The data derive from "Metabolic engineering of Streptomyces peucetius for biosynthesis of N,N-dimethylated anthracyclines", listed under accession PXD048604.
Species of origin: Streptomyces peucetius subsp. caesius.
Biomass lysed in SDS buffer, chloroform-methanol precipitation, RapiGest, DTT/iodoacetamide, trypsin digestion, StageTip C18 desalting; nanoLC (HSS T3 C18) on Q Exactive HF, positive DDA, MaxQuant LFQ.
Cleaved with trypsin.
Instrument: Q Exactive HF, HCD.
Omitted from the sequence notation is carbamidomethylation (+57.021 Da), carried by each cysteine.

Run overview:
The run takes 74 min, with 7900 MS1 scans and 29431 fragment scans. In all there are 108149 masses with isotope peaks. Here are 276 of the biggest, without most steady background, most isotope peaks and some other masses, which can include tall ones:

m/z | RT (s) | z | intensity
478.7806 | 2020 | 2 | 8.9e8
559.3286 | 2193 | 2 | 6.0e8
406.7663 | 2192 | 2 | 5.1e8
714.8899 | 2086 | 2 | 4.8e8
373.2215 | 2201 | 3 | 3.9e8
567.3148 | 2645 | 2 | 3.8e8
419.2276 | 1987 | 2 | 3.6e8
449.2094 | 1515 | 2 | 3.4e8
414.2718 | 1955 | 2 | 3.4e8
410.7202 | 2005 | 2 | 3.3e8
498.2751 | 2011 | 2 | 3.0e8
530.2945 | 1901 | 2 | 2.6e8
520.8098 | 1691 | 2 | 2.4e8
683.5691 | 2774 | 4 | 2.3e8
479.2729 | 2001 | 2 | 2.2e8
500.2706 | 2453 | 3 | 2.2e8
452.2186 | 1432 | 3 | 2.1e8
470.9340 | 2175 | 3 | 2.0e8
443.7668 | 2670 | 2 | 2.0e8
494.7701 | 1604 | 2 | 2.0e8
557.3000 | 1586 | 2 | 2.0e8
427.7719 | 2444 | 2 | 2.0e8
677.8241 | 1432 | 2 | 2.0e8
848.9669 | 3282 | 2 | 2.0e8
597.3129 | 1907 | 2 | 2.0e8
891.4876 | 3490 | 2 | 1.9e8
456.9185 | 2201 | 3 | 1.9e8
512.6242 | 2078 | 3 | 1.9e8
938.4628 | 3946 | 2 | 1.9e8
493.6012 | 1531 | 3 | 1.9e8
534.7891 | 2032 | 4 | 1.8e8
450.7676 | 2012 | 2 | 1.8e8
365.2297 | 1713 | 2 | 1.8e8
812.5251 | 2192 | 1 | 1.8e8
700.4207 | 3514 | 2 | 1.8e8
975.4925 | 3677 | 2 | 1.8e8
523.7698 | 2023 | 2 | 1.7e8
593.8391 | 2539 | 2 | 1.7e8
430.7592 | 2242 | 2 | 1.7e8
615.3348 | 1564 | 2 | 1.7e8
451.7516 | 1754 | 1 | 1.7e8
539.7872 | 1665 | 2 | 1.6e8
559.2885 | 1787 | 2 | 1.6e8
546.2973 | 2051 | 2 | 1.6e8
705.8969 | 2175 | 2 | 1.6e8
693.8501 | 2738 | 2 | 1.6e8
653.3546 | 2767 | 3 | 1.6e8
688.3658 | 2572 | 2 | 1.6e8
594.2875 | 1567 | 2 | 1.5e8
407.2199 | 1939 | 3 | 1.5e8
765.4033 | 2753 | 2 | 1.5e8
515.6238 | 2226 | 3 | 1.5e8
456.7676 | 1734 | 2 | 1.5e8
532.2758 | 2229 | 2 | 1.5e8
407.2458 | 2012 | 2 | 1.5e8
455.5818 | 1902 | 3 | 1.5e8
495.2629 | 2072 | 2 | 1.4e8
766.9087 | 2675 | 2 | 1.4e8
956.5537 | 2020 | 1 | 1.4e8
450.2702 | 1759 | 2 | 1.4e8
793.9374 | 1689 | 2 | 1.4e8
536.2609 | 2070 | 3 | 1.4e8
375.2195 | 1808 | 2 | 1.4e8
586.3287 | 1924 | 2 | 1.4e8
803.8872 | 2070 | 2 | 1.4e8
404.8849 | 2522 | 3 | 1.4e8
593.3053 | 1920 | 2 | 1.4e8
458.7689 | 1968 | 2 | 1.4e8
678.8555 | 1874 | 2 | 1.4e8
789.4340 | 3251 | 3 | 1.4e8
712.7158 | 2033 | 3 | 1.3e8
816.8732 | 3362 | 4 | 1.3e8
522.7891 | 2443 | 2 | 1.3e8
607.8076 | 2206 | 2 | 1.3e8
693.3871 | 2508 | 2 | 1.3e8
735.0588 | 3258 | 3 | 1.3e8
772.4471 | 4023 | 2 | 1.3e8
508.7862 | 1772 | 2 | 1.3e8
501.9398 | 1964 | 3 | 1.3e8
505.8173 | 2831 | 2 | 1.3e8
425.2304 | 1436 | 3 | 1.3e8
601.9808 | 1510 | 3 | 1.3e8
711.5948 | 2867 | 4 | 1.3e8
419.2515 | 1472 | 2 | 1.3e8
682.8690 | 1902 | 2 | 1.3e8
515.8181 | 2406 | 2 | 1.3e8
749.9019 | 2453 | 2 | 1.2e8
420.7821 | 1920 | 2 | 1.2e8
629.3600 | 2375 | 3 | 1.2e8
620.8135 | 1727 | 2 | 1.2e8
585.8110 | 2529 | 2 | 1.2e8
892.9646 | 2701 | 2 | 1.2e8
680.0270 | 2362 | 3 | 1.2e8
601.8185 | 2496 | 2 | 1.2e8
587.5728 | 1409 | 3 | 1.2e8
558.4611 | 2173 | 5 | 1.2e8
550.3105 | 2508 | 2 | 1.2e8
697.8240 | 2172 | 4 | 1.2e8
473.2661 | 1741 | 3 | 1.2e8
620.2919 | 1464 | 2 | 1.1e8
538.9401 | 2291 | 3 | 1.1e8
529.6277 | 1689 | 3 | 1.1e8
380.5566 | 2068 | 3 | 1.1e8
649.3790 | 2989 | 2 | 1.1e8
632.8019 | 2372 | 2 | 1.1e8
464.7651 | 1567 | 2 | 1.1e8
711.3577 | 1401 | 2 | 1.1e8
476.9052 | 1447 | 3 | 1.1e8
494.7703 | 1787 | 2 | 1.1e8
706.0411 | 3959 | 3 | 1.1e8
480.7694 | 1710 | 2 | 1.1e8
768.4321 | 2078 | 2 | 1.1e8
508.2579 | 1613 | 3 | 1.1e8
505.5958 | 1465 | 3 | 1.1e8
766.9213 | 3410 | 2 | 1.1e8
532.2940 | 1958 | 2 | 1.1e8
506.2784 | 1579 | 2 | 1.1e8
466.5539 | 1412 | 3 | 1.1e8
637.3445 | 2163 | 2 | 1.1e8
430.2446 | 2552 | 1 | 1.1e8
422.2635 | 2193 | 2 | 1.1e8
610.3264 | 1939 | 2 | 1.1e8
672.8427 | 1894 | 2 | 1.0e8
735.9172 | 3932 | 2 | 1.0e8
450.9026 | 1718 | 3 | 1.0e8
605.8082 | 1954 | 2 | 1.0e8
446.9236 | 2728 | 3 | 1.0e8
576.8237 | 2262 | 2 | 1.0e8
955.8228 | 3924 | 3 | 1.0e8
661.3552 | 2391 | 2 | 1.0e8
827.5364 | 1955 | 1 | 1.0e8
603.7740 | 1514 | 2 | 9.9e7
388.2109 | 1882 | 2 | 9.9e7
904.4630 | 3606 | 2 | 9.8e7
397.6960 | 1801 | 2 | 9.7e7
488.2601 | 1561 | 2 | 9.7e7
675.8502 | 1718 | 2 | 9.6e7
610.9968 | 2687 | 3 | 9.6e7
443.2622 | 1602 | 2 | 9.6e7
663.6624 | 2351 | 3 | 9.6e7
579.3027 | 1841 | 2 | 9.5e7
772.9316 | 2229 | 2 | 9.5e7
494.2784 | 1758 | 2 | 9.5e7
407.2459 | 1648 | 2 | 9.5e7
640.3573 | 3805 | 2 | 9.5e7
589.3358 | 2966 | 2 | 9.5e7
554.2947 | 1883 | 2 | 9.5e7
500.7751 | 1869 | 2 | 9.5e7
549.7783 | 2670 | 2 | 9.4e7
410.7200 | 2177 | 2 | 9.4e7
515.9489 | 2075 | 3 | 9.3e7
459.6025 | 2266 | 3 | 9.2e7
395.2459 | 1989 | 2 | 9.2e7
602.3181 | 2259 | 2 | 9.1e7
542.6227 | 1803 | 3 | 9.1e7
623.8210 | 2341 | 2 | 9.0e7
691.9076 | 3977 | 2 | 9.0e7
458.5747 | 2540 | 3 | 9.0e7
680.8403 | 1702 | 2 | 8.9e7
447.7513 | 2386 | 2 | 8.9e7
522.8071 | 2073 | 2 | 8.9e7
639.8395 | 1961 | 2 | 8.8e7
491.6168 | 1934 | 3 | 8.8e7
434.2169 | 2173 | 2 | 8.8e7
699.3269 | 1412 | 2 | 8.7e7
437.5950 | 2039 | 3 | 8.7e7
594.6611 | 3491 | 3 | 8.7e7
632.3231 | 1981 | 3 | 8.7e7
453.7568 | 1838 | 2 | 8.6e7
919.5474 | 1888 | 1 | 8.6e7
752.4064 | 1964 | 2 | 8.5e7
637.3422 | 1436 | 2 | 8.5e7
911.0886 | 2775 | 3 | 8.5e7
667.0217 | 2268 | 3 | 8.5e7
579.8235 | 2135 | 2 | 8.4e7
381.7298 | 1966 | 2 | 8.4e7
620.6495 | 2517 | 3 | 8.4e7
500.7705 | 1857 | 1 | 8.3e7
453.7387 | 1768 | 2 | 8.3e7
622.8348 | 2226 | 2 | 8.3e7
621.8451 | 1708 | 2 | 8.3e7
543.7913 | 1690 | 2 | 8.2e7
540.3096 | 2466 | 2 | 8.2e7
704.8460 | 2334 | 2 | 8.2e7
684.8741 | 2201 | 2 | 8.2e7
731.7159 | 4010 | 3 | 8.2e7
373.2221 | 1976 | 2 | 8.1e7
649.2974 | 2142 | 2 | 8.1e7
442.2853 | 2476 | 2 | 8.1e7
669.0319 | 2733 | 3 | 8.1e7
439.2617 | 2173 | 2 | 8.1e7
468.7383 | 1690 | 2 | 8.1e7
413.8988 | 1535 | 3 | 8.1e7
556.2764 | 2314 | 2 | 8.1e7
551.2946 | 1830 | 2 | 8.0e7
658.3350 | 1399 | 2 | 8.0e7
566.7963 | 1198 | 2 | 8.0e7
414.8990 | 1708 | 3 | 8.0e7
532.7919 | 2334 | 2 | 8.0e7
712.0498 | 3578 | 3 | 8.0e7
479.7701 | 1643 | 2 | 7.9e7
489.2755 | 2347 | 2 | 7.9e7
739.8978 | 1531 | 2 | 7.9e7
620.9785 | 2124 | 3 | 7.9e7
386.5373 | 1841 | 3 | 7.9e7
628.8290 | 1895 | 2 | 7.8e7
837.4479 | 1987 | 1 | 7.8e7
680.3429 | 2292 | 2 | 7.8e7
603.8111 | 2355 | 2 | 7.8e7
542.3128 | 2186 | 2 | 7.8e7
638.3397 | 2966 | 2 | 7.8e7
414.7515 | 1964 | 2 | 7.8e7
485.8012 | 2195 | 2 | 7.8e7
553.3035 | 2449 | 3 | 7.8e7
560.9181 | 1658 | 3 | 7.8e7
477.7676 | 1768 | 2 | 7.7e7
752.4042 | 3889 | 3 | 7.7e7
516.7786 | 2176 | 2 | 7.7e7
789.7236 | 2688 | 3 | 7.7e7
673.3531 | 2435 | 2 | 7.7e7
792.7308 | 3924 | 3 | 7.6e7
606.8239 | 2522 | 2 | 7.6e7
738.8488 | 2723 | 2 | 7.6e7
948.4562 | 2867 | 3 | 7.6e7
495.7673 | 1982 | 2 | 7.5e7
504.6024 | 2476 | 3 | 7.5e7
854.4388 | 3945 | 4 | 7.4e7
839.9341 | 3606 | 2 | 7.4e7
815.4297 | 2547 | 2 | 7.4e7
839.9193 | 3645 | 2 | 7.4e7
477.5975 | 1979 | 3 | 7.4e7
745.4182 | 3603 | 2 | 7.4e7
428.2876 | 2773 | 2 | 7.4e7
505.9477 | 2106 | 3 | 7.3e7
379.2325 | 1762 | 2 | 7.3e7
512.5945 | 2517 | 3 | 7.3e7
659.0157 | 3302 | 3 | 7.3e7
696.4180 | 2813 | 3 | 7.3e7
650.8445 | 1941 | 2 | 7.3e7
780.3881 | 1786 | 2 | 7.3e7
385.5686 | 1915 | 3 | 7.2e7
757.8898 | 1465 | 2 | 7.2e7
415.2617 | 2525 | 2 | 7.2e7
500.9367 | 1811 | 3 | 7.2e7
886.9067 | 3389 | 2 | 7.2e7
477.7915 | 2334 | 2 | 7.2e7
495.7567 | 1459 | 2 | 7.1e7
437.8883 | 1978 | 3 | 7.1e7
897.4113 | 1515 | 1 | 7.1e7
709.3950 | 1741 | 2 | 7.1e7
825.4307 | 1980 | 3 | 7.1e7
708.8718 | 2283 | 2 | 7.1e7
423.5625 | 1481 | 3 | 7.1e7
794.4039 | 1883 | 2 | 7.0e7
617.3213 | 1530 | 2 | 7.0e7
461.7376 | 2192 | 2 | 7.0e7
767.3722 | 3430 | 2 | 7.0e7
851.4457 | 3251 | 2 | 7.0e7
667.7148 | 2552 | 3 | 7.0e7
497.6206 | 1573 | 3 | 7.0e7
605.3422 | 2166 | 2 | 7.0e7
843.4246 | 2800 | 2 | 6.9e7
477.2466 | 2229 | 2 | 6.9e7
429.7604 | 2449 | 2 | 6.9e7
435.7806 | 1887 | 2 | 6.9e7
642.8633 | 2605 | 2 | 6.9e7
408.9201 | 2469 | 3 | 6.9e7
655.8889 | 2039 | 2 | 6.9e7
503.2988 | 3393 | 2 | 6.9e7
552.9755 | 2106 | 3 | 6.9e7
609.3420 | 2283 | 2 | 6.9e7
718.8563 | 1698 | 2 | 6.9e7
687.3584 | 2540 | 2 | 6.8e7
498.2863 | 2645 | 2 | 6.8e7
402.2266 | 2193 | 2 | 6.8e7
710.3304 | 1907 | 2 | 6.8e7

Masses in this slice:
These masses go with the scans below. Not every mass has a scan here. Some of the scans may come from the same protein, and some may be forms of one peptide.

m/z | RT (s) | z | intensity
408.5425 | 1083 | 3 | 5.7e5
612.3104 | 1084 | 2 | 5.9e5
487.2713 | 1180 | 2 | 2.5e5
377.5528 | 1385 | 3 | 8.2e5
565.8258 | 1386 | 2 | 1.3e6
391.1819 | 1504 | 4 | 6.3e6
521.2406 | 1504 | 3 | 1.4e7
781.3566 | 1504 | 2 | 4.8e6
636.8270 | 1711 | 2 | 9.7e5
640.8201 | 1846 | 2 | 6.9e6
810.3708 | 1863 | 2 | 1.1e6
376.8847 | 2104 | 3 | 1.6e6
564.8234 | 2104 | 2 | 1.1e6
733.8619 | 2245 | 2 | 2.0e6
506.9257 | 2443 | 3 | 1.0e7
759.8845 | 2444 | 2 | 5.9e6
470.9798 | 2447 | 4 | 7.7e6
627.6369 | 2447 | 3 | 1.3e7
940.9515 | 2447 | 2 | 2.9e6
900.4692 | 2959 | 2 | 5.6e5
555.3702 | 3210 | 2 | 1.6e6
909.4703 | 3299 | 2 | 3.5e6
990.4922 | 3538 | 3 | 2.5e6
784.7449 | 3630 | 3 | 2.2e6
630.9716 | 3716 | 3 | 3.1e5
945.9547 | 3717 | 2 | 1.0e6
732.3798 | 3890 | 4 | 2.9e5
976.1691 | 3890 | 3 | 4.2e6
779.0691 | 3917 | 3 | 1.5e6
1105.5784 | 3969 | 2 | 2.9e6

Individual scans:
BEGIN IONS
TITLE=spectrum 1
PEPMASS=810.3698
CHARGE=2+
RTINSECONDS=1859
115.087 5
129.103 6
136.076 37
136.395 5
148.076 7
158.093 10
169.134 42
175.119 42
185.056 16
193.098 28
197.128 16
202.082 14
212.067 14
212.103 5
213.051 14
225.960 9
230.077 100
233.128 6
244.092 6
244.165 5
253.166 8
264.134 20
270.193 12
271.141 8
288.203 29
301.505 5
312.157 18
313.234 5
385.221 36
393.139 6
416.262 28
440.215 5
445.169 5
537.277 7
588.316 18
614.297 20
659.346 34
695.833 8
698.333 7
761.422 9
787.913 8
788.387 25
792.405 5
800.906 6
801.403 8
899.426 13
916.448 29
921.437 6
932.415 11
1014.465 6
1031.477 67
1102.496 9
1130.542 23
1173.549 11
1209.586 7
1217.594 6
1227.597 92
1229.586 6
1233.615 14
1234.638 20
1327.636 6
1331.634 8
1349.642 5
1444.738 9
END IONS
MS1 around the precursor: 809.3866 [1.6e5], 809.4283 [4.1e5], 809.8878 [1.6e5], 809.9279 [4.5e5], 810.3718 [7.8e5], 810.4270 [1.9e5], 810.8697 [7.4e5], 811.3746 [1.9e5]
Fragment assignments: [(175.119, "y1"), (288.203, "y2"), (416.262, "y3"), (588.316, "y5"), (659.346, "y6"), (788.387, "y7"), (916.448, "y8"), (1031.477, "y9"), (1130.542, "y10"), (1227.597, "y11"), (614.297, "y11++"), (695.833, "y12++"), (230.077, "b2"), (393.139, "b3"), (158.093, "y1-NH3"), (270.193, "y2-H2O"), (899.426, "y8-NH3"), (1209.586, "y11-H2O"), (212.067, "b2-H2O"), (213.051, "b2-NH3"), (202.082, "a2"), (169.134, "int(PV-CO)"), (197.128, "int(PV)"), (244.092, "int(DQ)"), (312.157, "int(PVD)"), (440.215, "int(PVDQ)"), (136.076, "immonium Y")]
Interpretation: DNYPVDQEAGDQIR, 99%

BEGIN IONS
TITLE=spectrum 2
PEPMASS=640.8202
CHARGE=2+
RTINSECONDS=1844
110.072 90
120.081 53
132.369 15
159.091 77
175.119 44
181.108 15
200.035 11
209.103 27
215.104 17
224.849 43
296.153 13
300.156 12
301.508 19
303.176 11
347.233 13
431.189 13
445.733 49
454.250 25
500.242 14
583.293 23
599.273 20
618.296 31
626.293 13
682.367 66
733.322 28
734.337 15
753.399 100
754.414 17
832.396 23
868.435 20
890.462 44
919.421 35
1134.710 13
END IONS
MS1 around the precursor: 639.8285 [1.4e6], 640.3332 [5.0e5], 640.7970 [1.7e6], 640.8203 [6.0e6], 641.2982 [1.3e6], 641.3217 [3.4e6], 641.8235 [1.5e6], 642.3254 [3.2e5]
Fragment assignments: [(175.119, "y1"), (454.250, "y4"), (583.293, "y5"), (682.367, "y6"), (753.399, "y7"), (890.462, "y8"), (445.733, "y8++"), (599.273, "b5"), (181.108, "int(HA-CO)"), (209.103, "int(HA)"), (300.156, "int(AVE)"), (110.072, "immonium H"), (120.081, "immonium F"), (159.091, "immonium W")]
Interpretation: FGWHAVEAAHR, 99%
Protein: ATP-dependent 6-phosphofructokinase (pfkA, A0ABY6I228)

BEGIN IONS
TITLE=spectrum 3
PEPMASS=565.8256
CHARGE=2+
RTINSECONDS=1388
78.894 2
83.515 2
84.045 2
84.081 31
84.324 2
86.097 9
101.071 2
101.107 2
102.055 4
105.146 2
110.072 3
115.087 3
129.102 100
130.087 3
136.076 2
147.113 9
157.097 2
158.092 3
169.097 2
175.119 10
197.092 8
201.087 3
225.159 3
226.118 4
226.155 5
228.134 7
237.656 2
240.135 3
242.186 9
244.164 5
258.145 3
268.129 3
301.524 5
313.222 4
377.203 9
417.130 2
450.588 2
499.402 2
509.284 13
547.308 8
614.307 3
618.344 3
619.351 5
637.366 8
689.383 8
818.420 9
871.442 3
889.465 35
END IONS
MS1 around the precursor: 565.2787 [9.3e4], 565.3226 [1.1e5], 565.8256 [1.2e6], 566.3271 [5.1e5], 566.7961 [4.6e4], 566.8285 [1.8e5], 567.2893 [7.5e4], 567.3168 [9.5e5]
Fragment assignments: [(147.113, "y1"), (377.203, "y3"), (547.308, "y5"), (618.344, "y6"), (689.383, "y7"), (818.420, "y8"), (889.465, "y9"), (509.284, "y10++"), (242.186, "b2"), (313.222, "b3"), (129.102, "y1-H2O"), (130.087, "y1-NH3"), (258.145, "y2-H2O"), (225.159, "b2-NH3"), (84.045, "immonium E-H2O"), (84.081, "immonium K-NH3"), (86.097, "immonium L/I"), (101.107, "immonium K"), (102.055, "immonium E")]
Interpretation: LKAEAAGLTEK, 99%
Protein: SPFH domain-containing protein (OGH68_19890, A0ABY6I940)

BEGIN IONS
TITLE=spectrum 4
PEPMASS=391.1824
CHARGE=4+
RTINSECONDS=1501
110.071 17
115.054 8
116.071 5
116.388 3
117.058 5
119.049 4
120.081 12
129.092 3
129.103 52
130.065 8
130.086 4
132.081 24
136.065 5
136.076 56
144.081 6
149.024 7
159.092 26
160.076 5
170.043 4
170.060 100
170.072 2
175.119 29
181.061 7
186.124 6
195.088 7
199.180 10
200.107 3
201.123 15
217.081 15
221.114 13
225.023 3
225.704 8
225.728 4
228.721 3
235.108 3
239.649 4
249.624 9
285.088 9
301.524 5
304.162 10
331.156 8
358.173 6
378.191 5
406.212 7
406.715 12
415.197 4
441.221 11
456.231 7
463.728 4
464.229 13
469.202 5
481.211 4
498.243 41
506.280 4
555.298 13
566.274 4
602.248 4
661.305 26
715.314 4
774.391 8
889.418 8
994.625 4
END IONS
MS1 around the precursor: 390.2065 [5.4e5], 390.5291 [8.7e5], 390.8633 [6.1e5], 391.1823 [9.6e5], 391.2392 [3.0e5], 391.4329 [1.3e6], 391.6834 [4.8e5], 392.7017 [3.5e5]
Fragment assignments: [(175.119, "y1"), (304.162, "y2"), (441.221, "y3"), (221.114, "y3++"), (498.243, "y4"), (249.624, "y4++"), (661.305, "y5"), (331.156, "y5++"), (774.391, "y6"), (889.418, "y7"), (481.211, "y4-NH3"), (358.173, "int(GGKD)"), (110.071, "immonium H"), (136.076, "immonium Y"), (159.092, "immonium W")]
Interpretation: WDEGGKDIYGHER, 99%
Protein: ATP-dependent 6-phosphofructokinase (pfkA, A0ABY6I228)

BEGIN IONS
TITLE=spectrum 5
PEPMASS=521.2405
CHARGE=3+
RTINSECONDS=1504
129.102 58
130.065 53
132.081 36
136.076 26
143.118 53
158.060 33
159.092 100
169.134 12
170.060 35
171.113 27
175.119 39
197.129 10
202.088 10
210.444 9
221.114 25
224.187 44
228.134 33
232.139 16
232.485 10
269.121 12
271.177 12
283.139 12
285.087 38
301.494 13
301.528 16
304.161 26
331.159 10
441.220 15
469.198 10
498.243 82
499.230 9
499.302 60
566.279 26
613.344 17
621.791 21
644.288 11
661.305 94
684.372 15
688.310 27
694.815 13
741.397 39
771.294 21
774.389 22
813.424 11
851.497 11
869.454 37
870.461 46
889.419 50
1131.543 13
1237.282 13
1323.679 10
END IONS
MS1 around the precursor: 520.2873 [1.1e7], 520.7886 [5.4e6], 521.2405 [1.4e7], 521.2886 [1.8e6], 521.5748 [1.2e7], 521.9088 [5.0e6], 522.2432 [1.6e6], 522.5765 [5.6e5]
Same neutral mass as scan 4, in a different charge state and at about the same time. The peaks in common include that scan's y2, y3, y3++, y4, y5, y5++, y6 and y7.
Fragment assignments: [(175.119, "y1"), (304.161, "y2"), (441.220, "y3"), (221.114, "y3++"), (498.243, "y4"), (661.305, "y5"), (331.159, "y5++"), (774.389, "y6"), (889.419, "y7"), (1131.543, "y10"), (566.279, "y10++"), (688.310, "y12++"), (621.791, "y11-H2O++"), (771.294, "b7-NH3"), (136.076, "immonium Y"), (159.092, "immonium W")]
Interpretation: WDEGGKDIYGHER, 99%
Protein: ATP-dependent 6-phosphofructokinase (pfkA, A0ABY6I228)

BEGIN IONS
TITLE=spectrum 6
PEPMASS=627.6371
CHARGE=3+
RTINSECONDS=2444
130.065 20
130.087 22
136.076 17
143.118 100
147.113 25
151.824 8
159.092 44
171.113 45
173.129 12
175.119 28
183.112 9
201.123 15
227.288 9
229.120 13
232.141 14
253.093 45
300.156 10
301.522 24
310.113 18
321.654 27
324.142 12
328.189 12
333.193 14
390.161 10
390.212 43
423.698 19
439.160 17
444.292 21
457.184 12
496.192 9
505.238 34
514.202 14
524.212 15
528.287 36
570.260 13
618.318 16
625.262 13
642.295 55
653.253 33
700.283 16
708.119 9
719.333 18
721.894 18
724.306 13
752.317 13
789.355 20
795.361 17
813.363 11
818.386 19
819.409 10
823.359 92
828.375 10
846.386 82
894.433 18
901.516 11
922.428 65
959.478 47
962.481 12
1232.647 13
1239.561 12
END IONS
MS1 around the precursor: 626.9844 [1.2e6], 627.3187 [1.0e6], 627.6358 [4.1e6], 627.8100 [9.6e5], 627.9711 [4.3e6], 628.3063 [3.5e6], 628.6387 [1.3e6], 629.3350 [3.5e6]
Fragment assignments: [(147.113, "y1"), (333.193, "y2"), (390.212, "y3"), (505.238, "y4"), (642.295, "y5"), (321.654, "y5++"), (789.355, "y6"), (846.386, "y7"), (423.698, "y7++"), (959.478, "y8"), (171.113, "b2"), (823.359, "b8"), (922.428, "b9"), (130.087, "y1-NH3"), (828.375, "y7-H2O"), (143.118, "a2"), (795.361, "a8"), (894.433, "a9"), (201.123, "int(EV-CO)"), (229.120, "int(EV)"), (253.093, "int(DH)"), (310.113, "int(DHG)"), (439.160, "int(HGDE)"), (457.184, "int(GFHD)"), (496.192, "int(HDGW)"), (159.092, "immonium W")]
Interpretation: AVVDHGDEVIGFHDGWK, 99%
Protein: ATP-dependent 6-phosphofructokinase (pfkA, A0ABY6I228)

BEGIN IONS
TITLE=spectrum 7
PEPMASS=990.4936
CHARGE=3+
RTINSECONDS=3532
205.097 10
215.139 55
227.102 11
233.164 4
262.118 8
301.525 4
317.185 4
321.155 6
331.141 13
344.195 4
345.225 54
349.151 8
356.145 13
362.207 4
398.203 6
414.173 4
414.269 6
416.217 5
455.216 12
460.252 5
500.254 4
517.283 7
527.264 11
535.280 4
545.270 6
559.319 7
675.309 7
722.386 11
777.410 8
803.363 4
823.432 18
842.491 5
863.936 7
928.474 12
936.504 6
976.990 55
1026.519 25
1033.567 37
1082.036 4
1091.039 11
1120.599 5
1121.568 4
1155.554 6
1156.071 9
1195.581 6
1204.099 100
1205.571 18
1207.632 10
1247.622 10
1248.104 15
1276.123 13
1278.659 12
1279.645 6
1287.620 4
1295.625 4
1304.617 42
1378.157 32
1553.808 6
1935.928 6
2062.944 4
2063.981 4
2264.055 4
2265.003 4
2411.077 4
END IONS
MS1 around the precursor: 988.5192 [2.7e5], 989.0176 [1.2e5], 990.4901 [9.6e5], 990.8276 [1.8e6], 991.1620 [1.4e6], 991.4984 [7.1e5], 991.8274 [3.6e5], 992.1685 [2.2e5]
Fragment assignments: [(345.225, "y3"), (460.252, "y4"), (559.319, "y5"), (722.386, "y6"), (823.432, "y7"), (936.504, "y8"), (1033.567, "y9"), (517.283, "y9++"), (1120.599, "y10"), (1207.632, "y11"), (1278.659, "y12"), (863.936, "y15++"), (928.474, "y16++"), (976.990, "y17++"), (1026.519, "y18++"), (1091.039, "y19++"), (1155.554, "y20++"), (1204.099, "y21++"), (1247.622, "y22++"), (1276.123, "y23++"), (1304.617, "y24++"), (1378.157, "y25++"), (215.139, "b2"), (362.207, "b3"), (1935.928, "y17-NH3"), (1082.036, "y19-H2O++"), (1195.581, "y21-NH3++"), (1295.625, "y24-H2O++"), (344.195, "b3-H2O"), (545.270, "b6-H2O"), (205.097, "int(FG)"), (227.102, "int(PE)"), (262.118, "int(FGG)"), (349.151, "int(FGGS)"), (356.145, "int(PEE)"), (455.216, "int(PEEV)"), (675.309, "int(PERYE)")]
Interpretation: TLFGGSPEEVPERYEASSPLTYVDAVR, 99%

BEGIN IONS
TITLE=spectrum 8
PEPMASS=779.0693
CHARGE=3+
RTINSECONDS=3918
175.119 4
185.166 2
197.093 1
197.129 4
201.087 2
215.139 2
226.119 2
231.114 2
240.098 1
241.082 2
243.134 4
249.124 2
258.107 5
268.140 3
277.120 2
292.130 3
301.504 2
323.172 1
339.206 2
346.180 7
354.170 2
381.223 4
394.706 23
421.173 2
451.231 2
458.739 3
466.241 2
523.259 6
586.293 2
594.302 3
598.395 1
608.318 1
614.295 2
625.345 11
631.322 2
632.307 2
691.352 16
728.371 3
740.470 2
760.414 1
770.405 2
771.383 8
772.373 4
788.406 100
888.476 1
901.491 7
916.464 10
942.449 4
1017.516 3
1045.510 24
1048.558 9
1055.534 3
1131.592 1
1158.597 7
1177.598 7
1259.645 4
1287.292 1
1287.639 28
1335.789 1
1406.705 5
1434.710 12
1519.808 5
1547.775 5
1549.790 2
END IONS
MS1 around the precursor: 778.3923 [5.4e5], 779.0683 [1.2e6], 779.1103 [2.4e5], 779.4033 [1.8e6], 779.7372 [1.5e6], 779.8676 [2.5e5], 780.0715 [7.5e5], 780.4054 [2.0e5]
Fragment assignments: [(175.119, "y1"), (466.241, "y3"), (594.302, "y4"), (691.352, "y5"), (346.180, "y5++"), (901.491, "y7"), (1048.558, "y8"), (1177.598, "y9"), (268.140, "b2"), (381.223, "b3"), (625.345, "b5"), (788.406, "b6"), (394.706, "b6++"), (916.464, "b7"), (458.739, "b7++"), (1045.510, "b8"), (523.259, "b8++"), (1158.597, "b9"), (1287.639, "b10"), (1434.710, "b11"), (1547.775, "b12"), (608.318, "b5-NH3"), (770.405, "b6-H2O"), (771.383, "b6-NH3"), (760.414, "a6"), (888.476, "a7"), (1017.516, "a8"), (1259.645, "a10"), (1406.705, "a11"), (215.139, "int(EI-CO)"), (226.119, "int(PQ)"), (240.098, "int(QE-H2O)"), (243.134, "int(EI)"), (249.124, "int(EF-CO)"), (258.107, "int(QE)"), (277.120, "int(EF)"), (292.130, "int(YQ)"), (323.172, "int(PPQ)"), (421.173, "int(YQE)"), (451.231, "int(PPQQ)"), (614.295, "int(PPQQY)")]
Interpretation: (pyro)-QRLPFYQEIEFLPPQQYR, 99%

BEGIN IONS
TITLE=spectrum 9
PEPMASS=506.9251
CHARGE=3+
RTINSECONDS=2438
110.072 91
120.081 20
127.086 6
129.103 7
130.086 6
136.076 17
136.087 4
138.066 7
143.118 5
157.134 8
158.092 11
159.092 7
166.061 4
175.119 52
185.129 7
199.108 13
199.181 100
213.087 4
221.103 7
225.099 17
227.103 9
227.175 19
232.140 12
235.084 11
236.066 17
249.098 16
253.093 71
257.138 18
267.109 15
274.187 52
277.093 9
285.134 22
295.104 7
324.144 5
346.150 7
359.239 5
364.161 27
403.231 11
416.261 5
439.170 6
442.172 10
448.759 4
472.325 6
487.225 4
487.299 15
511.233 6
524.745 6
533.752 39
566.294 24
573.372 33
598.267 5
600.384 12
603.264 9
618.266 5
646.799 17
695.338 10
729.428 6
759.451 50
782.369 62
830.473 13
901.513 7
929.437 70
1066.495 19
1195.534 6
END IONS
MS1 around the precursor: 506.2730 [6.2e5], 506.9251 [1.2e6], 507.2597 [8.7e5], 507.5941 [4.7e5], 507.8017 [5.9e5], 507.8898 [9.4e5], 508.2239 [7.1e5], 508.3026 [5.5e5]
Fragment assignments: [(175.119, "y1"), (274.187, "y2"), (403.231, "y3"), (566.294, "y4"), (695.338, "y5"), (782.369, "y6"), (929.437, "y7"), (1066.495, "y8"), (533.752, "y8++"), (1195.534, "y9"), (598.267, "y9++"), (646.799, "y10++"), (227.175, "b2"), (158.092, "y1-NH3"), (524.745, "y8-H2O++"), (199.181, "a2"), (199.108, "int(PE-CO)"), (227.103, "int(PE)"), (249.098, "int(EH-H2O)"), (257.138, "int(HF-CO)"), (267.109, "int(EH)"), (285.134, "int(HF)"), (346.150, "int(PEH-H2O)"), (364.161, "int(PEH)"), (511.233, "int(PEHF)"), (110.072, "immonium H"), (120.081, "immonium F"), (136.076, "immonium Y")]
Interpretation: LLPEHFSEYEVR, 99%

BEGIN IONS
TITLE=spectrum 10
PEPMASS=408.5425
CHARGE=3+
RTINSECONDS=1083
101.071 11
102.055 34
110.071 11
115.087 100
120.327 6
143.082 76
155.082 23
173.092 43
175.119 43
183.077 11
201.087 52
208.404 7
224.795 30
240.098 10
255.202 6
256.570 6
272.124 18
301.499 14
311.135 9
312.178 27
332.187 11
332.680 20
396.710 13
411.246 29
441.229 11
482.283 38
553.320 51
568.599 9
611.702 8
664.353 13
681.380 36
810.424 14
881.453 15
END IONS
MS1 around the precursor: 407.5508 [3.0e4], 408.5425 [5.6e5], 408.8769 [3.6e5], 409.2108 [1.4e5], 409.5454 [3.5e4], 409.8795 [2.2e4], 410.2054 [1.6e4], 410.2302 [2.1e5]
Fragment assignments: [(175.119, "y1"), (312.178, "y2"), (411.246, "y3"), (482.283, "y4"), (553.320, "y5"), (681.380, "y6"), (810.424, "y7"), (881.453, "y8"), (441.229, "y8++"), (143.082, "b2"), (272.124, "b3"), (664.353, "y6-NH3"), (332.680, "y6-NH3++"), (396.710, "y7-H2O++"), (115.087, "a2"), (173.092, "int(AE-CO)"), (183.077, "int(AE-H2O)"), (201.087, "int(AE)"), (101.071, "immonium Q"), (102.055, "immonium E"), (110.071, "immonium H")]
Interpretation: AAEAAEQAAVHR, 99%
Protein: SPFH domain-containing protein (OGH68_19890, A0ABY6I940)

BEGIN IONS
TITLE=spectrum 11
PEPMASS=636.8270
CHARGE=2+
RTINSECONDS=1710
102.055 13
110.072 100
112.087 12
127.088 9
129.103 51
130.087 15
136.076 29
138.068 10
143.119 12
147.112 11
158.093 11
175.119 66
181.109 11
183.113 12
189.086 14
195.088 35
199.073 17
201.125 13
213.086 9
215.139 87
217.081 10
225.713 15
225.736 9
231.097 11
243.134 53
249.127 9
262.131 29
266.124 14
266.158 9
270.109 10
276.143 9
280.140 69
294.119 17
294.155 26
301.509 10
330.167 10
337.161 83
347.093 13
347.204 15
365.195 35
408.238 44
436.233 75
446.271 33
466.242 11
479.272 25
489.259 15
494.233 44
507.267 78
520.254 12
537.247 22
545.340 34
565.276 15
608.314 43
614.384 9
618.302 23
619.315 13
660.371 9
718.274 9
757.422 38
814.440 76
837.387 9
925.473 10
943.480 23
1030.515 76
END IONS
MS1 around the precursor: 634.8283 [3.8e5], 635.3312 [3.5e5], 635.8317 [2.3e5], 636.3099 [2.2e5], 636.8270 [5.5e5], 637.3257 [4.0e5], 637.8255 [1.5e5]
Fragment assignments: [(175.119, "y1"), (347.204, "y3"), (446.271, "y4"), (545.340, "y5"), (660.371, "y6"), (757.422, "y7"), (814.440, "y8"), (943.480, "y9"), (1030.515, "y10"), (243.134, "b2"), (330.167, "b3"), (158.093, "y1-NH3"), (925.473, "y9-H2O"), (215.139, "a2"), (270.109, "int(GPD)"), (102.055, "immonium E"), (112.087, "immonium R-NH3")]
Interpretation: IESEGPDVVTAR, 99%

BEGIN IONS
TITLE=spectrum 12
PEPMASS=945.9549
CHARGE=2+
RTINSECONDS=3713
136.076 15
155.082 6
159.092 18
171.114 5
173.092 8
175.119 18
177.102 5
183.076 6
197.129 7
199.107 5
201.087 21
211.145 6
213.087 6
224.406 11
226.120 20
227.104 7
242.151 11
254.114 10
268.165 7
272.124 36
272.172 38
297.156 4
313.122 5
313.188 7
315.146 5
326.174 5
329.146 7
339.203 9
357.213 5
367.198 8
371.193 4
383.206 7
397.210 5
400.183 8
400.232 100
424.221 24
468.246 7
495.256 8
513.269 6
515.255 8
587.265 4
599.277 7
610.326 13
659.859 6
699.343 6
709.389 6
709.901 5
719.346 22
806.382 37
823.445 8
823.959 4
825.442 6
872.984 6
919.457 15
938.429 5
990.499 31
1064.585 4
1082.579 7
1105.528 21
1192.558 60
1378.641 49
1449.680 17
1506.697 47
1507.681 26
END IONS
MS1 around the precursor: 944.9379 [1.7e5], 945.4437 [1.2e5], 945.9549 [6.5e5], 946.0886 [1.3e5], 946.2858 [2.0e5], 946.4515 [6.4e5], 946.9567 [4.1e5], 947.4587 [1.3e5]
Fragment assignments: [(175.119, "y1"), (400.232, "y4"), (515.255, "y5"), (719.346, "y7"), (806.382, "y8"), (919.457, "y9"), (990.499, "y10"), (1105.528, "y11"), (1192.558, "y12"), (1378.641, "y13"), (1449.680, "y14"), (1506.697, "y15"), (201.087, "b2"), (272.124, "b3"), (513.269, "b6"), (699.343, "b7"), (383.206, "y4-NH3"), (183.076, "b2-H2O"), (254.114, "b3-H2O"), (367.198, "b4-H2O"), (424.221, "b5-H2O"), (495.256, "b6-H2O"), (173.092, "a2"), (155.082, "int(GP)"), (171.114, "int(LG)"), (226.120, "int(GPA)"), (242.151, "int(ALG)"), (313.188, "int(AALG)"), (315.146, "int(GAW)"), (159.092, "immonium W")]
Interpretation: EAALGAWSDALSGFDGPAR, 99%

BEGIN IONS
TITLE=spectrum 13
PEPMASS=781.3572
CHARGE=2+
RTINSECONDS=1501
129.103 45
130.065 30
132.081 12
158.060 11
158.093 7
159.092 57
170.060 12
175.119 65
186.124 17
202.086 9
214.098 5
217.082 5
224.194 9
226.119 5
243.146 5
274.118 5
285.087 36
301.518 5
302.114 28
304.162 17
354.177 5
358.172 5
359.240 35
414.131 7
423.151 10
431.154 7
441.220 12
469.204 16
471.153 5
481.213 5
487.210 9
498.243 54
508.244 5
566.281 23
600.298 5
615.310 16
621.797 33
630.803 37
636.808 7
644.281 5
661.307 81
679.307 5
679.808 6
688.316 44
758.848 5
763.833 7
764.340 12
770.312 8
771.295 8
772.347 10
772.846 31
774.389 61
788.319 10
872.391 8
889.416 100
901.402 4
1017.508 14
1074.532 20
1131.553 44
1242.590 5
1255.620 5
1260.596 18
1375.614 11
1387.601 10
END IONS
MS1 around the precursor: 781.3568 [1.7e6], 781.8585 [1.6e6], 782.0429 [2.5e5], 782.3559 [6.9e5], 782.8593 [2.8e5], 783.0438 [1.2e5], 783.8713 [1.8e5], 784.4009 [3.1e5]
The same neutral mass as scan 5, at another charge and at about the same time. The peaks in common include that scan's y3, y4, y5, y6, y7, y10, y10++ and y12++.
Fragment assignments: [(175.119, "y1"), (304.162, "y2"), (441.220, "y3"), (498.243, "y4"), (661.307, "y5"), (774.389, "y6"), (889.416, "y7"), (1017.508, "y8"), (1074.532, "y9"), (1131.553, "y10"), (566.281, "y10++"), (1260.596, "y11"), (630.803, "y11++"), (1375.614, "y12"), (688.316, "y12++"), (302.114, "b2"), (431.154, "b3"), (788.319, "b7"), (901.402, "b8"), (1387.601, "b12"), (158.093, "y1-NH3"), (481.213, "y4-NH3"), (644.281, "y5-NH3"), (872.391, "y7-NH3"), (1242.590, "y11-H2O"), (621.797, "y11-H2O++"), (679.307, "y12-H2O++"), (679.808, "y12-NH3++"), (770.312, "b7-H2O"), (771.295, "b7-NH3"), (274.118, "a2"), (772.347, "parent-H2O++"), (772.846, "parent-NH3++"), (186.124, "int(GK)"), (243.146, "int(GGK)"), (358.172, "int(GGKD)"), (159.092, "immonium W")]
Interpretation: WDEGGKDIYGHER, 99%
Protein: ATP-dependent 6-phosphofructokinase (pfkA, A0ABY6I228)

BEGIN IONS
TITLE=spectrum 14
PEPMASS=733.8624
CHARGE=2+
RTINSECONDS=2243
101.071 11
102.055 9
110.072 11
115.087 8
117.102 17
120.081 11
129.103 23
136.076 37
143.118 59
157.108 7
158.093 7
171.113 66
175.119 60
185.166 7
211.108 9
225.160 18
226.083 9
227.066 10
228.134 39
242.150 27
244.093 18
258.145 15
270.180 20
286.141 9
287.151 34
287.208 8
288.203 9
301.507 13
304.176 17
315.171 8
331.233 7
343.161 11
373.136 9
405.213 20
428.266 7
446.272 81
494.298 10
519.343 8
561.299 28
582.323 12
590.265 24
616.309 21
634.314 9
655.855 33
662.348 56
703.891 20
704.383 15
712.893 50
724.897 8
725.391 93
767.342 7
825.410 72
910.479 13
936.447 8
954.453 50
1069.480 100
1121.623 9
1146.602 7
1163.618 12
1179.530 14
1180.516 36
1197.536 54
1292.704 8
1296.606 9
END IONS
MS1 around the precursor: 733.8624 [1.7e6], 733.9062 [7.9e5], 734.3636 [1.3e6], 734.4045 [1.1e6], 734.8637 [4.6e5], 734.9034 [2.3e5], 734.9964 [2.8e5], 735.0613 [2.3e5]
Fragment assignments: [(175.119, "y1"), (288.203, "y2"), (446.272, "y4"), (561.299, "y5"), (662.348, "y6"), (825.410, "y7"), (954.453, "y8"), (1069.480, "y9"), (1197.536, "y10"), (1296.606, "y11"), (171.113, "b2"), (270.180, "b3"), (157.108, "y1-H2O"), (158.093, "y1-NH3"), (428.266, "y4-H2O"), (936.447, "y8-H2O"), (1180.516, "y10-NH3"), (590.265, "y10-H2O++"), (143.118, "a2"), (228.134, "int(VQ)"), (244.093, "int(QD)"), (343.161, "int(VQD)"), (373.136, "int(QDE)"), (101.071, "immonium Q"), (102.055, "immonium E"), (136.076, "immonium Y")]
Interpretation: GLVQDEYTDGTLR, 99%

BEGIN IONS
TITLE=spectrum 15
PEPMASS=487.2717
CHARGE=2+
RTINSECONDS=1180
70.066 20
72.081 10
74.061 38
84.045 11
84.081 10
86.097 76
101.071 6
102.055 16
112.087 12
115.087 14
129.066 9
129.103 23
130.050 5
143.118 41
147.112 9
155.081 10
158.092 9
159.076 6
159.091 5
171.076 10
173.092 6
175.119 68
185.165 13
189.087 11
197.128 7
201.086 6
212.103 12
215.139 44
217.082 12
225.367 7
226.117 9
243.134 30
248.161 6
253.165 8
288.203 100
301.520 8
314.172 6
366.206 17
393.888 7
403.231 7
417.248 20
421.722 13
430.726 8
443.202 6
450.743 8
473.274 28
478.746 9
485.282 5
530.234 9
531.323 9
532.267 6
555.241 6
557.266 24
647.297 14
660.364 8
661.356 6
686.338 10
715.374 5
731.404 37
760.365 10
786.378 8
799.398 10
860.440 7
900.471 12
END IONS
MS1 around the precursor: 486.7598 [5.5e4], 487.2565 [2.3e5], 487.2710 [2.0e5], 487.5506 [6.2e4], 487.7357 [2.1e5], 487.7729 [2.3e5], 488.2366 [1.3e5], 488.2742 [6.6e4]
Fragment assignments: [(175.119, "y1"), (288.203, "y2"), (403.231, "y3"), (531.323, "y4"), (660.364, "y5"), (731.404, "y6"), (366.206, "y6++"), (860.440, "y7"), (430.726, "y7++"), (243.134, "b2"), (314.172, "b3"), (686.338, "b6"), (158.092, "y1-NH3"), (421.722, "y7-H2O++"), (215.139, "a2"), (173.092, "int(EA-CO)"), (201.086, "int(EA)"), (84.045, "immonium E-H2O"), (84.081, "immonium K-NH3"), (86.097, "immonium L/I"), (102.055, "immonium E"), (112.087, "immonium R-NH3")]
Interpretation: LEAEKDIR, 99%
Protein: SPFH domain-containing protein (OGH68_19890, A0ABY6I940)

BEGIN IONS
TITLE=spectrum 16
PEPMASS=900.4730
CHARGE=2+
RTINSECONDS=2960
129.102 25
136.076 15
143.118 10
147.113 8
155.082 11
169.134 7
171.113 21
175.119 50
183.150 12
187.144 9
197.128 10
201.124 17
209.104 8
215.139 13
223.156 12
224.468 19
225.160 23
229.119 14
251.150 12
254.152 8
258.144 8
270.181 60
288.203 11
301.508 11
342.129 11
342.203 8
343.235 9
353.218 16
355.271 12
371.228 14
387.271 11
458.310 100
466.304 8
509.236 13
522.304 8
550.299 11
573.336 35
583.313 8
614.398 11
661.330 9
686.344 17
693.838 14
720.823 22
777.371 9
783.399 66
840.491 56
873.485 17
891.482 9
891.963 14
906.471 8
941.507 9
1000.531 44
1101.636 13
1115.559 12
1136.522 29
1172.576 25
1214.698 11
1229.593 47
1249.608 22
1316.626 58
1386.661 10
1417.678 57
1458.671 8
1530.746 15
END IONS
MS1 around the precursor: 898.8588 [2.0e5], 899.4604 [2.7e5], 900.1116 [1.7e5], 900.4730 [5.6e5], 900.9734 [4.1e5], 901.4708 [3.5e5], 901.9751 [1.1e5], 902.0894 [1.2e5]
Fragment assignments: [(175.119, "y1"), (288.203, "y2"), (387.271, "y3"), (458.310, "y4"), (573.336, "y5"), (840.491, "y8"), (1000.531, "y9"), (1115.559, "y10"), (1172.576, "y11"), (1229.593, "y12"), (1316.626, "y13"), (1417.678, "y14"), (1530.746, "y15"), (171.113, "b2"), (270.181, "b3"), (466.304, "b5-H2O"), (143.118, "a2"), (891.963, "parent-NH3++"), (155.082, "int(PG)"), (187.144, "int(LT-CO)"), (197.128, "int(LT-H2O)"), (201.124, "int(LN(deam)-CO)"), (215.139, "int(LT)"), (229.119, "int(LN(deam))"), (371.228, "int(GVLT)")]
Interpretation: IGVLTSGGDCPGLN(deam)AVIR, 99%
Protein: ATP-dependent 6-phosphofructokinase (pfkA, A0ABY6I228)

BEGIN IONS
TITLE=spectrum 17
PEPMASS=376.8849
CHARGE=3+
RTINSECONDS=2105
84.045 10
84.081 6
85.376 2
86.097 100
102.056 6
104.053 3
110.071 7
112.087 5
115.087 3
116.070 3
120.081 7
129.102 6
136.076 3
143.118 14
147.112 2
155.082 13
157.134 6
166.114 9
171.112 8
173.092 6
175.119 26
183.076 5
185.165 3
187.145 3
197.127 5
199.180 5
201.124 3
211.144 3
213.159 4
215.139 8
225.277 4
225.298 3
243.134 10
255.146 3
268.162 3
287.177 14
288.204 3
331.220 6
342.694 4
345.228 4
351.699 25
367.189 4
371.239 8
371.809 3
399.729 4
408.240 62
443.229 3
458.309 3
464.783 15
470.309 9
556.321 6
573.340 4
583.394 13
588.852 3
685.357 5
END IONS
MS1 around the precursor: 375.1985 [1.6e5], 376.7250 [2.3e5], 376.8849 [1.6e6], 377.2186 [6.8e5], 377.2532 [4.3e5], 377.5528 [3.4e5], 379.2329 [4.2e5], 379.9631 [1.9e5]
Fragment assignments: [(175.119, "y1"), (331.220, "y2"), (166.114, "y2++"), (287.177, "y4++"), (351.699, "y5++"), (408.240, "y6++"), (464.783, "y7++"), (556.321, "y4-NH3"), (685.357, "y5-NH3"), (342.694, "y5-H2O++"), (399.729, "y6-NH3++"), (183.076, "b2-H2O"), (102.056, "a1"), (173.092, "a2"), (215.139, "int(LE-CO)"), (243.134, "int(LE)"), (84.045, "immonium E-H2O"), (86.097, "immonium L/I"), (112.087, "immonium R-NH3")]
Interpretation: EAILELERR, 99%
Protein: SPFH domain-containing protein (OGH68_19890, A0ABY6I940)

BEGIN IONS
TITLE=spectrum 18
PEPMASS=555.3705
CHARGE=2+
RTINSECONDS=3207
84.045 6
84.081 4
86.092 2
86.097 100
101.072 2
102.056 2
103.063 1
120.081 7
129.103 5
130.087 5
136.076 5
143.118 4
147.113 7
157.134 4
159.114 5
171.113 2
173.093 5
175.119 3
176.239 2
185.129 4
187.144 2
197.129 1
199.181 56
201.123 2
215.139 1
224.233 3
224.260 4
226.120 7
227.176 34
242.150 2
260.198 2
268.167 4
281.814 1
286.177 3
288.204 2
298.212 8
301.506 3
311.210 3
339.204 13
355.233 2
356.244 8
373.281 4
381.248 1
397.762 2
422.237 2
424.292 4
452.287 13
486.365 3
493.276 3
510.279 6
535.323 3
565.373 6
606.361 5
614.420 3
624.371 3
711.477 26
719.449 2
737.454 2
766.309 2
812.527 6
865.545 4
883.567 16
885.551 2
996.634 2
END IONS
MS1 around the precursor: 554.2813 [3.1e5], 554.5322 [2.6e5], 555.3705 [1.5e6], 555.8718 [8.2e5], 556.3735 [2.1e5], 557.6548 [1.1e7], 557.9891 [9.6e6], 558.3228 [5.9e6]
Fragment assignments: [(147.113, "y1"), (260.198, "y2"), (373.281, "y3"), (486.365, "y4"), (614.420, "y6"), (711.477, "y7"), (356.244, "y7++"), (812.527, "y8"), (883.567, "y9"), (996.634, "y10"), (227.176, "b2"), (298.212, "b3"), (624.371, "b7"), (737.454, "b8"), (129.103, "y1-H2O"), (130.087, "y1-NH3"), (397.762, "y8-H2O++"), (865.545, "y9-H2O"), (381.248, "b4-H2O"), (535.323, "b6-H2O"), (606.361, "b7-H2O"), (719.449, "b8-H2O"), (199.181, "a2"), (157.134, "int(LA-CO)"), (173.093, "int(AT)"), (185.129, "int(LA)"), (226.120, "int(PGA)"), (242.150, "int(GAL)"), (268.167, "int(LAT-H2O)"), (286.177, "int(LAT)"), (339.204, "int(PGAL)"), (355.233, "int(GALL)"), (452.287, "int(PGALL)"), (565.373, "int(PGALLI)"), (84.081, "immonium K-NH3"), (86.097, "immonium L/I")]
Interpretation: ILATPGALLIK, 99%

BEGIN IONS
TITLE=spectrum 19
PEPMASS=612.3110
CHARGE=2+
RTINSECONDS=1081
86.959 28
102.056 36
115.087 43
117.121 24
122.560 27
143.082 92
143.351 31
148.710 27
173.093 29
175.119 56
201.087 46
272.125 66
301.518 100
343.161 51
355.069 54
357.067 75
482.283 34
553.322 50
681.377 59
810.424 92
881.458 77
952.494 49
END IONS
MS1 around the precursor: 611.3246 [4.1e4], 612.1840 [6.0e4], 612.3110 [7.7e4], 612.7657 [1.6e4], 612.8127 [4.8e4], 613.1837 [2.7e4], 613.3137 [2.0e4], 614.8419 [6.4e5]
Same neutral mass as scan 10, in a different charge state and at about the same time. Shared peaks include scan 10's b2, b3, y1, y4, y5, y6, y7 and y8.
Fragment assignments: [(175.119, "y1"), (482.283, "y4"), (553.322, "y5"), (681.377, "y6"), (810.424, "y7"), (881.458, "y8"), (952.494, "y9"), (143.082, "b2"), (272.125, "b3"), (343.161, "b4"), (115.087, "a2"), (173.093, "int(AE-CO)"), (201.087, "int(AE)"), (102.056, "immonium E")]
Interpretation: AAEAAEQAAVHR, 99%
Protein: SPFH domain-containing protein (OGH68_19890, A0ABY6I940)

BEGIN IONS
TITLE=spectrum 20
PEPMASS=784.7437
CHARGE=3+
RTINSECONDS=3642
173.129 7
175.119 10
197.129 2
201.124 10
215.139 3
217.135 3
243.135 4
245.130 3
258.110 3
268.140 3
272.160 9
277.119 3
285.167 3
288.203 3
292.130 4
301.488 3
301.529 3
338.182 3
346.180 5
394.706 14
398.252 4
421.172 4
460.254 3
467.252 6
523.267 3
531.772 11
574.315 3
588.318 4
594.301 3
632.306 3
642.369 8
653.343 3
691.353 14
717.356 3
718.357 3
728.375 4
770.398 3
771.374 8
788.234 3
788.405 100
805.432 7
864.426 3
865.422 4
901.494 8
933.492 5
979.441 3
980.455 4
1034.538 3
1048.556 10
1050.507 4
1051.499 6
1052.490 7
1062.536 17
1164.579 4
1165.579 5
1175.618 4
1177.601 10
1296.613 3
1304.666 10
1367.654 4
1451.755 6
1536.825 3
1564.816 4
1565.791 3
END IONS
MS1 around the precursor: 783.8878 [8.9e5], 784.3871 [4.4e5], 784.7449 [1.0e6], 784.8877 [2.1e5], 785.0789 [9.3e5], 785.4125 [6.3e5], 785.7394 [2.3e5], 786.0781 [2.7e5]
Compared with scan 8, the neutral mass is about 17.02 Da heavier. The peaks in common include that scan's y1, y4, y5, y5++, y7, y8 and y9. Moved by the same mass: scan 8's b2 to 285.167, b3 to 398.252, b5 to 642.369, b6 to 805.432, b7 to 933.492.
Fragment assignments: [(175.119, "y1"), (338.182, "y2"), (594.301, "y4"), (691.353, "y5"), (346.180, "y5++"), (788.405, "y6"), (394.706, "y6++"), (901.494, "y7"), (1048.556, "y8"), (1177.601, "y9"), (1034.538, "y16++"), (285.167, "b2"), (398.252, "b3"), (642.369, "b5"), (805.432, "b6"), (933.492, "b7"), (467.252, "b7++"), (1062.536, "b8"), (531.772, "b8++"), (1175.618, "b9"), (588.318, "b9++"), (1304.666, "b10"), (1564.816, "b12"), (771.374, "y6-NH3"), (268.140, "b2-NH3"), (1536.825, "a12"), (215.139, "int(EI-CO)"), (217.135, "int(PF-CO)"), (243.135, "int(EI)"), (245.130, "int(PF)"), (258.110, "int(QE)"), (277.119, "int(EF)"), (292.130, "int(YQ)"), (421.172, "int(YQE)")]
Interpretation: QRLPFYQEIEFLPPQQYR, 99%

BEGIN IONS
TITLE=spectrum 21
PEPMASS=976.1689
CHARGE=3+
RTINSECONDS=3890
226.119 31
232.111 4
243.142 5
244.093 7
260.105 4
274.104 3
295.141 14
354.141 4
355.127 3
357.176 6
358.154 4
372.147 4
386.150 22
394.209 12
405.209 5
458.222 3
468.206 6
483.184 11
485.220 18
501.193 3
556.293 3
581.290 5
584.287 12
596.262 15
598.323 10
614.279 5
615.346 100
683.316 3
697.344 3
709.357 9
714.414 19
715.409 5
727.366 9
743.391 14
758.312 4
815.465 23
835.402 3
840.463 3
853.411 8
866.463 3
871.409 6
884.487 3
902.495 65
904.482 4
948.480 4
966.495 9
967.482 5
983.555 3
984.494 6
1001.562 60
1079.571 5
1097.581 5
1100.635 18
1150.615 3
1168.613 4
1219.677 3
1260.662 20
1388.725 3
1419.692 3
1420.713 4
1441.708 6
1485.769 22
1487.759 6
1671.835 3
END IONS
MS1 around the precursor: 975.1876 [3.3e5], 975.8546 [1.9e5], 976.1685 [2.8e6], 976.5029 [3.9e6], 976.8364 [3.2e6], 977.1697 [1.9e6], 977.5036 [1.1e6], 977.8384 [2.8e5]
Fragment assignments: [(405.209, "y3"), (615.346, "y5"), (714.414, "y6"), (815.465, "y7"), (902.495, "y8"), (1001.562, "y9"), (1100.635, "y10"), (1260.662, "y11"), (1388.725, "y12"), (1485.769, "y13"), (743.391, "y13++"), (1671.835, "y15"), (372.147, "b4"), (501.193, "b5"), (614.279, "b6"), (727.366, "b7"), (871.409, "b9"), (984.494, "b10"), (1097.581, "b11"), (1168.613, "b12"), (1441.708, "b15"), (598.323, "y5-NH3"), (884.487, "y8-H2O"), (983.555, "y9-H2O"), (354.141, "b4-H2O"), (355.127, "b4-NH3"), (483.184, "b5-H2O"), (596.262, "b6-H2O"), (709.357, "b7-H2O"), (853.411, "b9-H2O"), (966.495, "b10-H2O"), (967.482, "b10-NH3"), (1079.571, "b11-H2O"), (1150.615, "b12-H2O"), (226.119, "int(PQ)"), (232.111, "int(CV-CO)"), (244.093, "int(GGE)"), (260.105, "int(CV)"), (274.104, "int(SGE)"), (357.176, "int(GGEL)"), (386.150, "int(PQC)"), (485.220, "int(PQCV)"), (584.287, "int(PQCVV)")]
Interpretation: EQGGELLGSILASGEPQCVVSTVPLTER, 99%

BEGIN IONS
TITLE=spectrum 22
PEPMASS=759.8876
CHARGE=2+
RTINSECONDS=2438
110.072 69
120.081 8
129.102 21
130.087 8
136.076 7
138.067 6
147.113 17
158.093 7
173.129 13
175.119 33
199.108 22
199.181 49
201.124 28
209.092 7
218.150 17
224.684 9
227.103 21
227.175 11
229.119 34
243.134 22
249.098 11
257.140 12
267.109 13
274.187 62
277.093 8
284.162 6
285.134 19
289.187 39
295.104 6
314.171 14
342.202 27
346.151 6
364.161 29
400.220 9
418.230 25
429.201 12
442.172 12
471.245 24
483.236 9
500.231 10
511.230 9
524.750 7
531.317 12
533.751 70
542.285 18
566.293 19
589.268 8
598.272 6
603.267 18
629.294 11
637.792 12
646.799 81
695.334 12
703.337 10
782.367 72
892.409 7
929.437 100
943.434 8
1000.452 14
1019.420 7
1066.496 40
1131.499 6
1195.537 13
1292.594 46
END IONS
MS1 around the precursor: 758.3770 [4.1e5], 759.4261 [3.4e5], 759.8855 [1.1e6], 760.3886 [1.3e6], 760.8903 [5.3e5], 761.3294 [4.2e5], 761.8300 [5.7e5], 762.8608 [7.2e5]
Same neutral mass as scan 9, at another charge and at about the same time. The peaks in common include scan 9's y5, y6, y7, y8, y8++, y9, y9++ and y10++.
Fragment assignments: [(175.119, "y1"), (274.187, "y2"), (566.293, "y4"), (695.334, "y5"), (782.367, "y6"), (929.437, "y7"), (1066.496, "y8"), (533.751, "y8++"), (1195.537, "y9"), (598.272, "y9++"), (1292.594, "y10"), (646.799, "y10++"), (703.337, "y11++"), (227.175, "b2"), (158.093, "y1-NH3"), (524.750, "y8-H2O++"), (589.268, "y9-H2O++"), (637.792, "y10-H2O++"), (199.181, "a2"), (199.108, "int(PE-CO)"), (201.124, "int(EV-CO)"), (209.092, "int(PE-H2O)"), (227.103, "int(PE)"), (229.119, "int(EV)"), (249.098, "int(EH-H2O)"), (257.140, "int(HF-CO)"), (267.109, "int(EH)"), (285.134, "int(HF)"), (346.151, "int(PEH-H2O)"), (364.161, "int(PEH)"), (511.230, "int(PEHF)"), (110.072, "immonium H"), (120.081, "immonium F"), (136.076, "immonium Y")]
Interpretation: LLPEHFSEYEVR, 99%

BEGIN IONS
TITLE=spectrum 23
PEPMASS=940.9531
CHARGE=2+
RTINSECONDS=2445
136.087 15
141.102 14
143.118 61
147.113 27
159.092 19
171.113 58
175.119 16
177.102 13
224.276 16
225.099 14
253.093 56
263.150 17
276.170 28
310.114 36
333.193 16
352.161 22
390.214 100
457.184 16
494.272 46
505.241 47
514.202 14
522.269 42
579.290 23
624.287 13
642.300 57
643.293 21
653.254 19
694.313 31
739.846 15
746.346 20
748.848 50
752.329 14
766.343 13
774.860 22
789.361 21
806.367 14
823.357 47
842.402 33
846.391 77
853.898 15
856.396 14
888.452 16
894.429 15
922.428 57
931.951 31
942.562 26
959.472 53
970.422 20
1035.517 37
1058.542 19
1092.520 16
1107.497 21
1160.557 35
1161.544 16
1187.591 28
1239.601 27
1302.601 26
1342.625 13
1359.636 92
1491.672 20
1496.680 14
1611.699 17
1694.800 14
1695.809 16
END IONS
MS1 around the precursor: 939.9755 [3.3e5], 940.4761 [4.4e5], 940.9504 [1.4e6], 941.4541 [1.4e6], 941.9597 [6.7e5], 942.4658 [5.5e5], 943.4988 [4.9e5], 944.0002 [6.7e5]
The same neutral mass as scan 6, in a different charge state and at about the same time. Recurring here: that scan's y1, y2, y3, y4, y5, y6, y7 and y8.
Fragment assignments: [(147.113, "y1"), (333.193, "y2"), (390.214, "y3"), (505.241, "y4"), (642.300, "y5"), (789.361, "y6"), (846.391, "y7"), (959.472, "y8"), (1058.542, "y9"), (1187.591, "y10"), (1302.601, "y11"), (1359.636, "y12"), (1496.680, "y13"), (748.848, "y13++"), (1611.699, "y14"), (806.367, "y14++"), (171.113, "b2"), (522.269, "b5"), (579.290, "b6"), (694.313, "b7"), (823.357, "b8"), (922.428, "b9"), (1035.517, "b10"), (1092.520, "b11"), (1239.601, "b12"), (1491.672, "b14"), (746.346, "b14++"), (774.860, "b15++"), (624.287, "y5-H2O"), (643.293, "y11-NH3++"), (1342.625, "y12-NH3"), (739.846, "y13-H2O++"), (143.118, "a2"), (494.272, "a5"), (894.429, "a9"), (931.951, "parent-H2O++"), (225.099, "int(DH-CO)"), (253.093, "int(DH)"), (310.114, "int(DHG)"), (352.161, "int(VDH)"), (457.184, "int(GFHD)"), (159.092, "immonium W")]
Interpretation: AVVDHGDEVIGFHDGWK, 99%
Protein: ATP-dependent 6-phosphofructokinase (pfkA, A0ABY6I228)

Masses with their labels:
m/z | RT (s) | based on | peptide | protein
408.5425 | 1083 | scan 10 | AAEAAEQAAVHR | SPFH domain-containing protein (A0ABY6I940)
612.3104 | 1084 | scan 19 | AAEAAEQAAVHR | SPFH domain-containing protein (A0ABY6I940)
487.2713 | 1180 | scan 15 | LEAEKDIR | SPFH domain-containing protein (A0ABY6I940)
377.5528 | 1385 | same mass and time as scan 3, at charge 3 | LKAEAAGLTEK | SPFH domain-containing protein (A0ABY6I940)
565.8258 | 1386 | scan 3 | LKAEAAGLTEK | SPFH domain-containing protein (A0ABY6I940)
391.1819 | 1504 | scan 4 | WDEGGKDIYGHER | pfkA
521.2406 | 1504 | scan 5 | WDEGGKDIYGHER | pfkA
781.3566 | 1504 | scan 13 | WDEGGKDIYGHER | pfkA
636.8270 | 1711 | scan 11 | IESEGPDVVTAR | -
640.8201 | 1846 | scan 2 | FGWHAVEAAHR | pfkA
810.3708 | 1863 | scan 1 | DNYPVDQEAGDQIR | -
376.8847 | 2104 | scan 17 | EAILELERR | SPFH domain-containing protein (A0ABY6I940)
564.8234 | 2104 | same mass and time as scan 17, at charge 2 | EAILELERR | SPFH domain-containing protein (A0ABY6I940)
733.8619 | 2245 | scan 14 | GLVQDEYTDGTLR | -
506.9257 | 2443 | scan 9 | LLPEHFSEYEVR | -
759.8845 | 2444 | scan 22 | LLPEHFSEYEVR | -
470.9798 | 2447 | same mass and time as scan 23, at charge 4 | AVVDHGDEVIGFHDGWK | pfkA
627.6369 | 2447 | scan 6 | AVVDHGDEVIGFHDGWK | pfkA
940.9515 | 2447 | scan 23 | AVVDHGDEVIGFHDGWK | pfkA
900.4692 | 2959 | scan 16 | IGVLTSGGDCPGLN(deam)AVIR | pfkA
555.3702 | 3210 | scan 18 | ILATPGALLIK | -
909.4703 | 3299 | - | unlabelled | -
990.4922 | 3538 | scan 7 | TLFGGSPEEVPERYEASSPLTYVDAVR | -
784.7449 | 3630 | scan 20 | QRLPFYQEIEFLPPQQYR | -
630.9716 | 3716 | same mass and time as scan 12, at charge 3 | EAALGAWSDALSGFDGPAR | -
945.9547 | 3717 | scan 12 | EAALGAWSDALSGFDGPAR | -
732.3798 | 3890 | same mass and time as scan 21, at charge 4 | EQGGELLGSILASGEPQCVVSTVPLTER | -
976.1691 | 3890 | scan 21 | EQGGELLGSILASGEPQCVVSTVPLTER | -
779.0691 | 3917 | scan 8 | (pyro)-QRLPFYQEIEFLPPQQYR | -
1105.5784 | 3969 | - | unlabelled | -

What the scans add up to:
- Scans 2, 4, 5, 6, 13, 16 and 23: 4 peptides of ATP-dependent 6-phosphofructokinase (pfkA, A0ABY6I228). These scans cover residues 3-20, 26-42, 233-245 and 290-300 of its 341 residues.
- Scans 3, 10, 15, 17 and 19: 4 peptides of SPFH domain-containing protein (OGH68_19890, A0ABY6I940). These scans cover residues 235-243, 405-416, 504-514 and 535-542 of its 703 residues.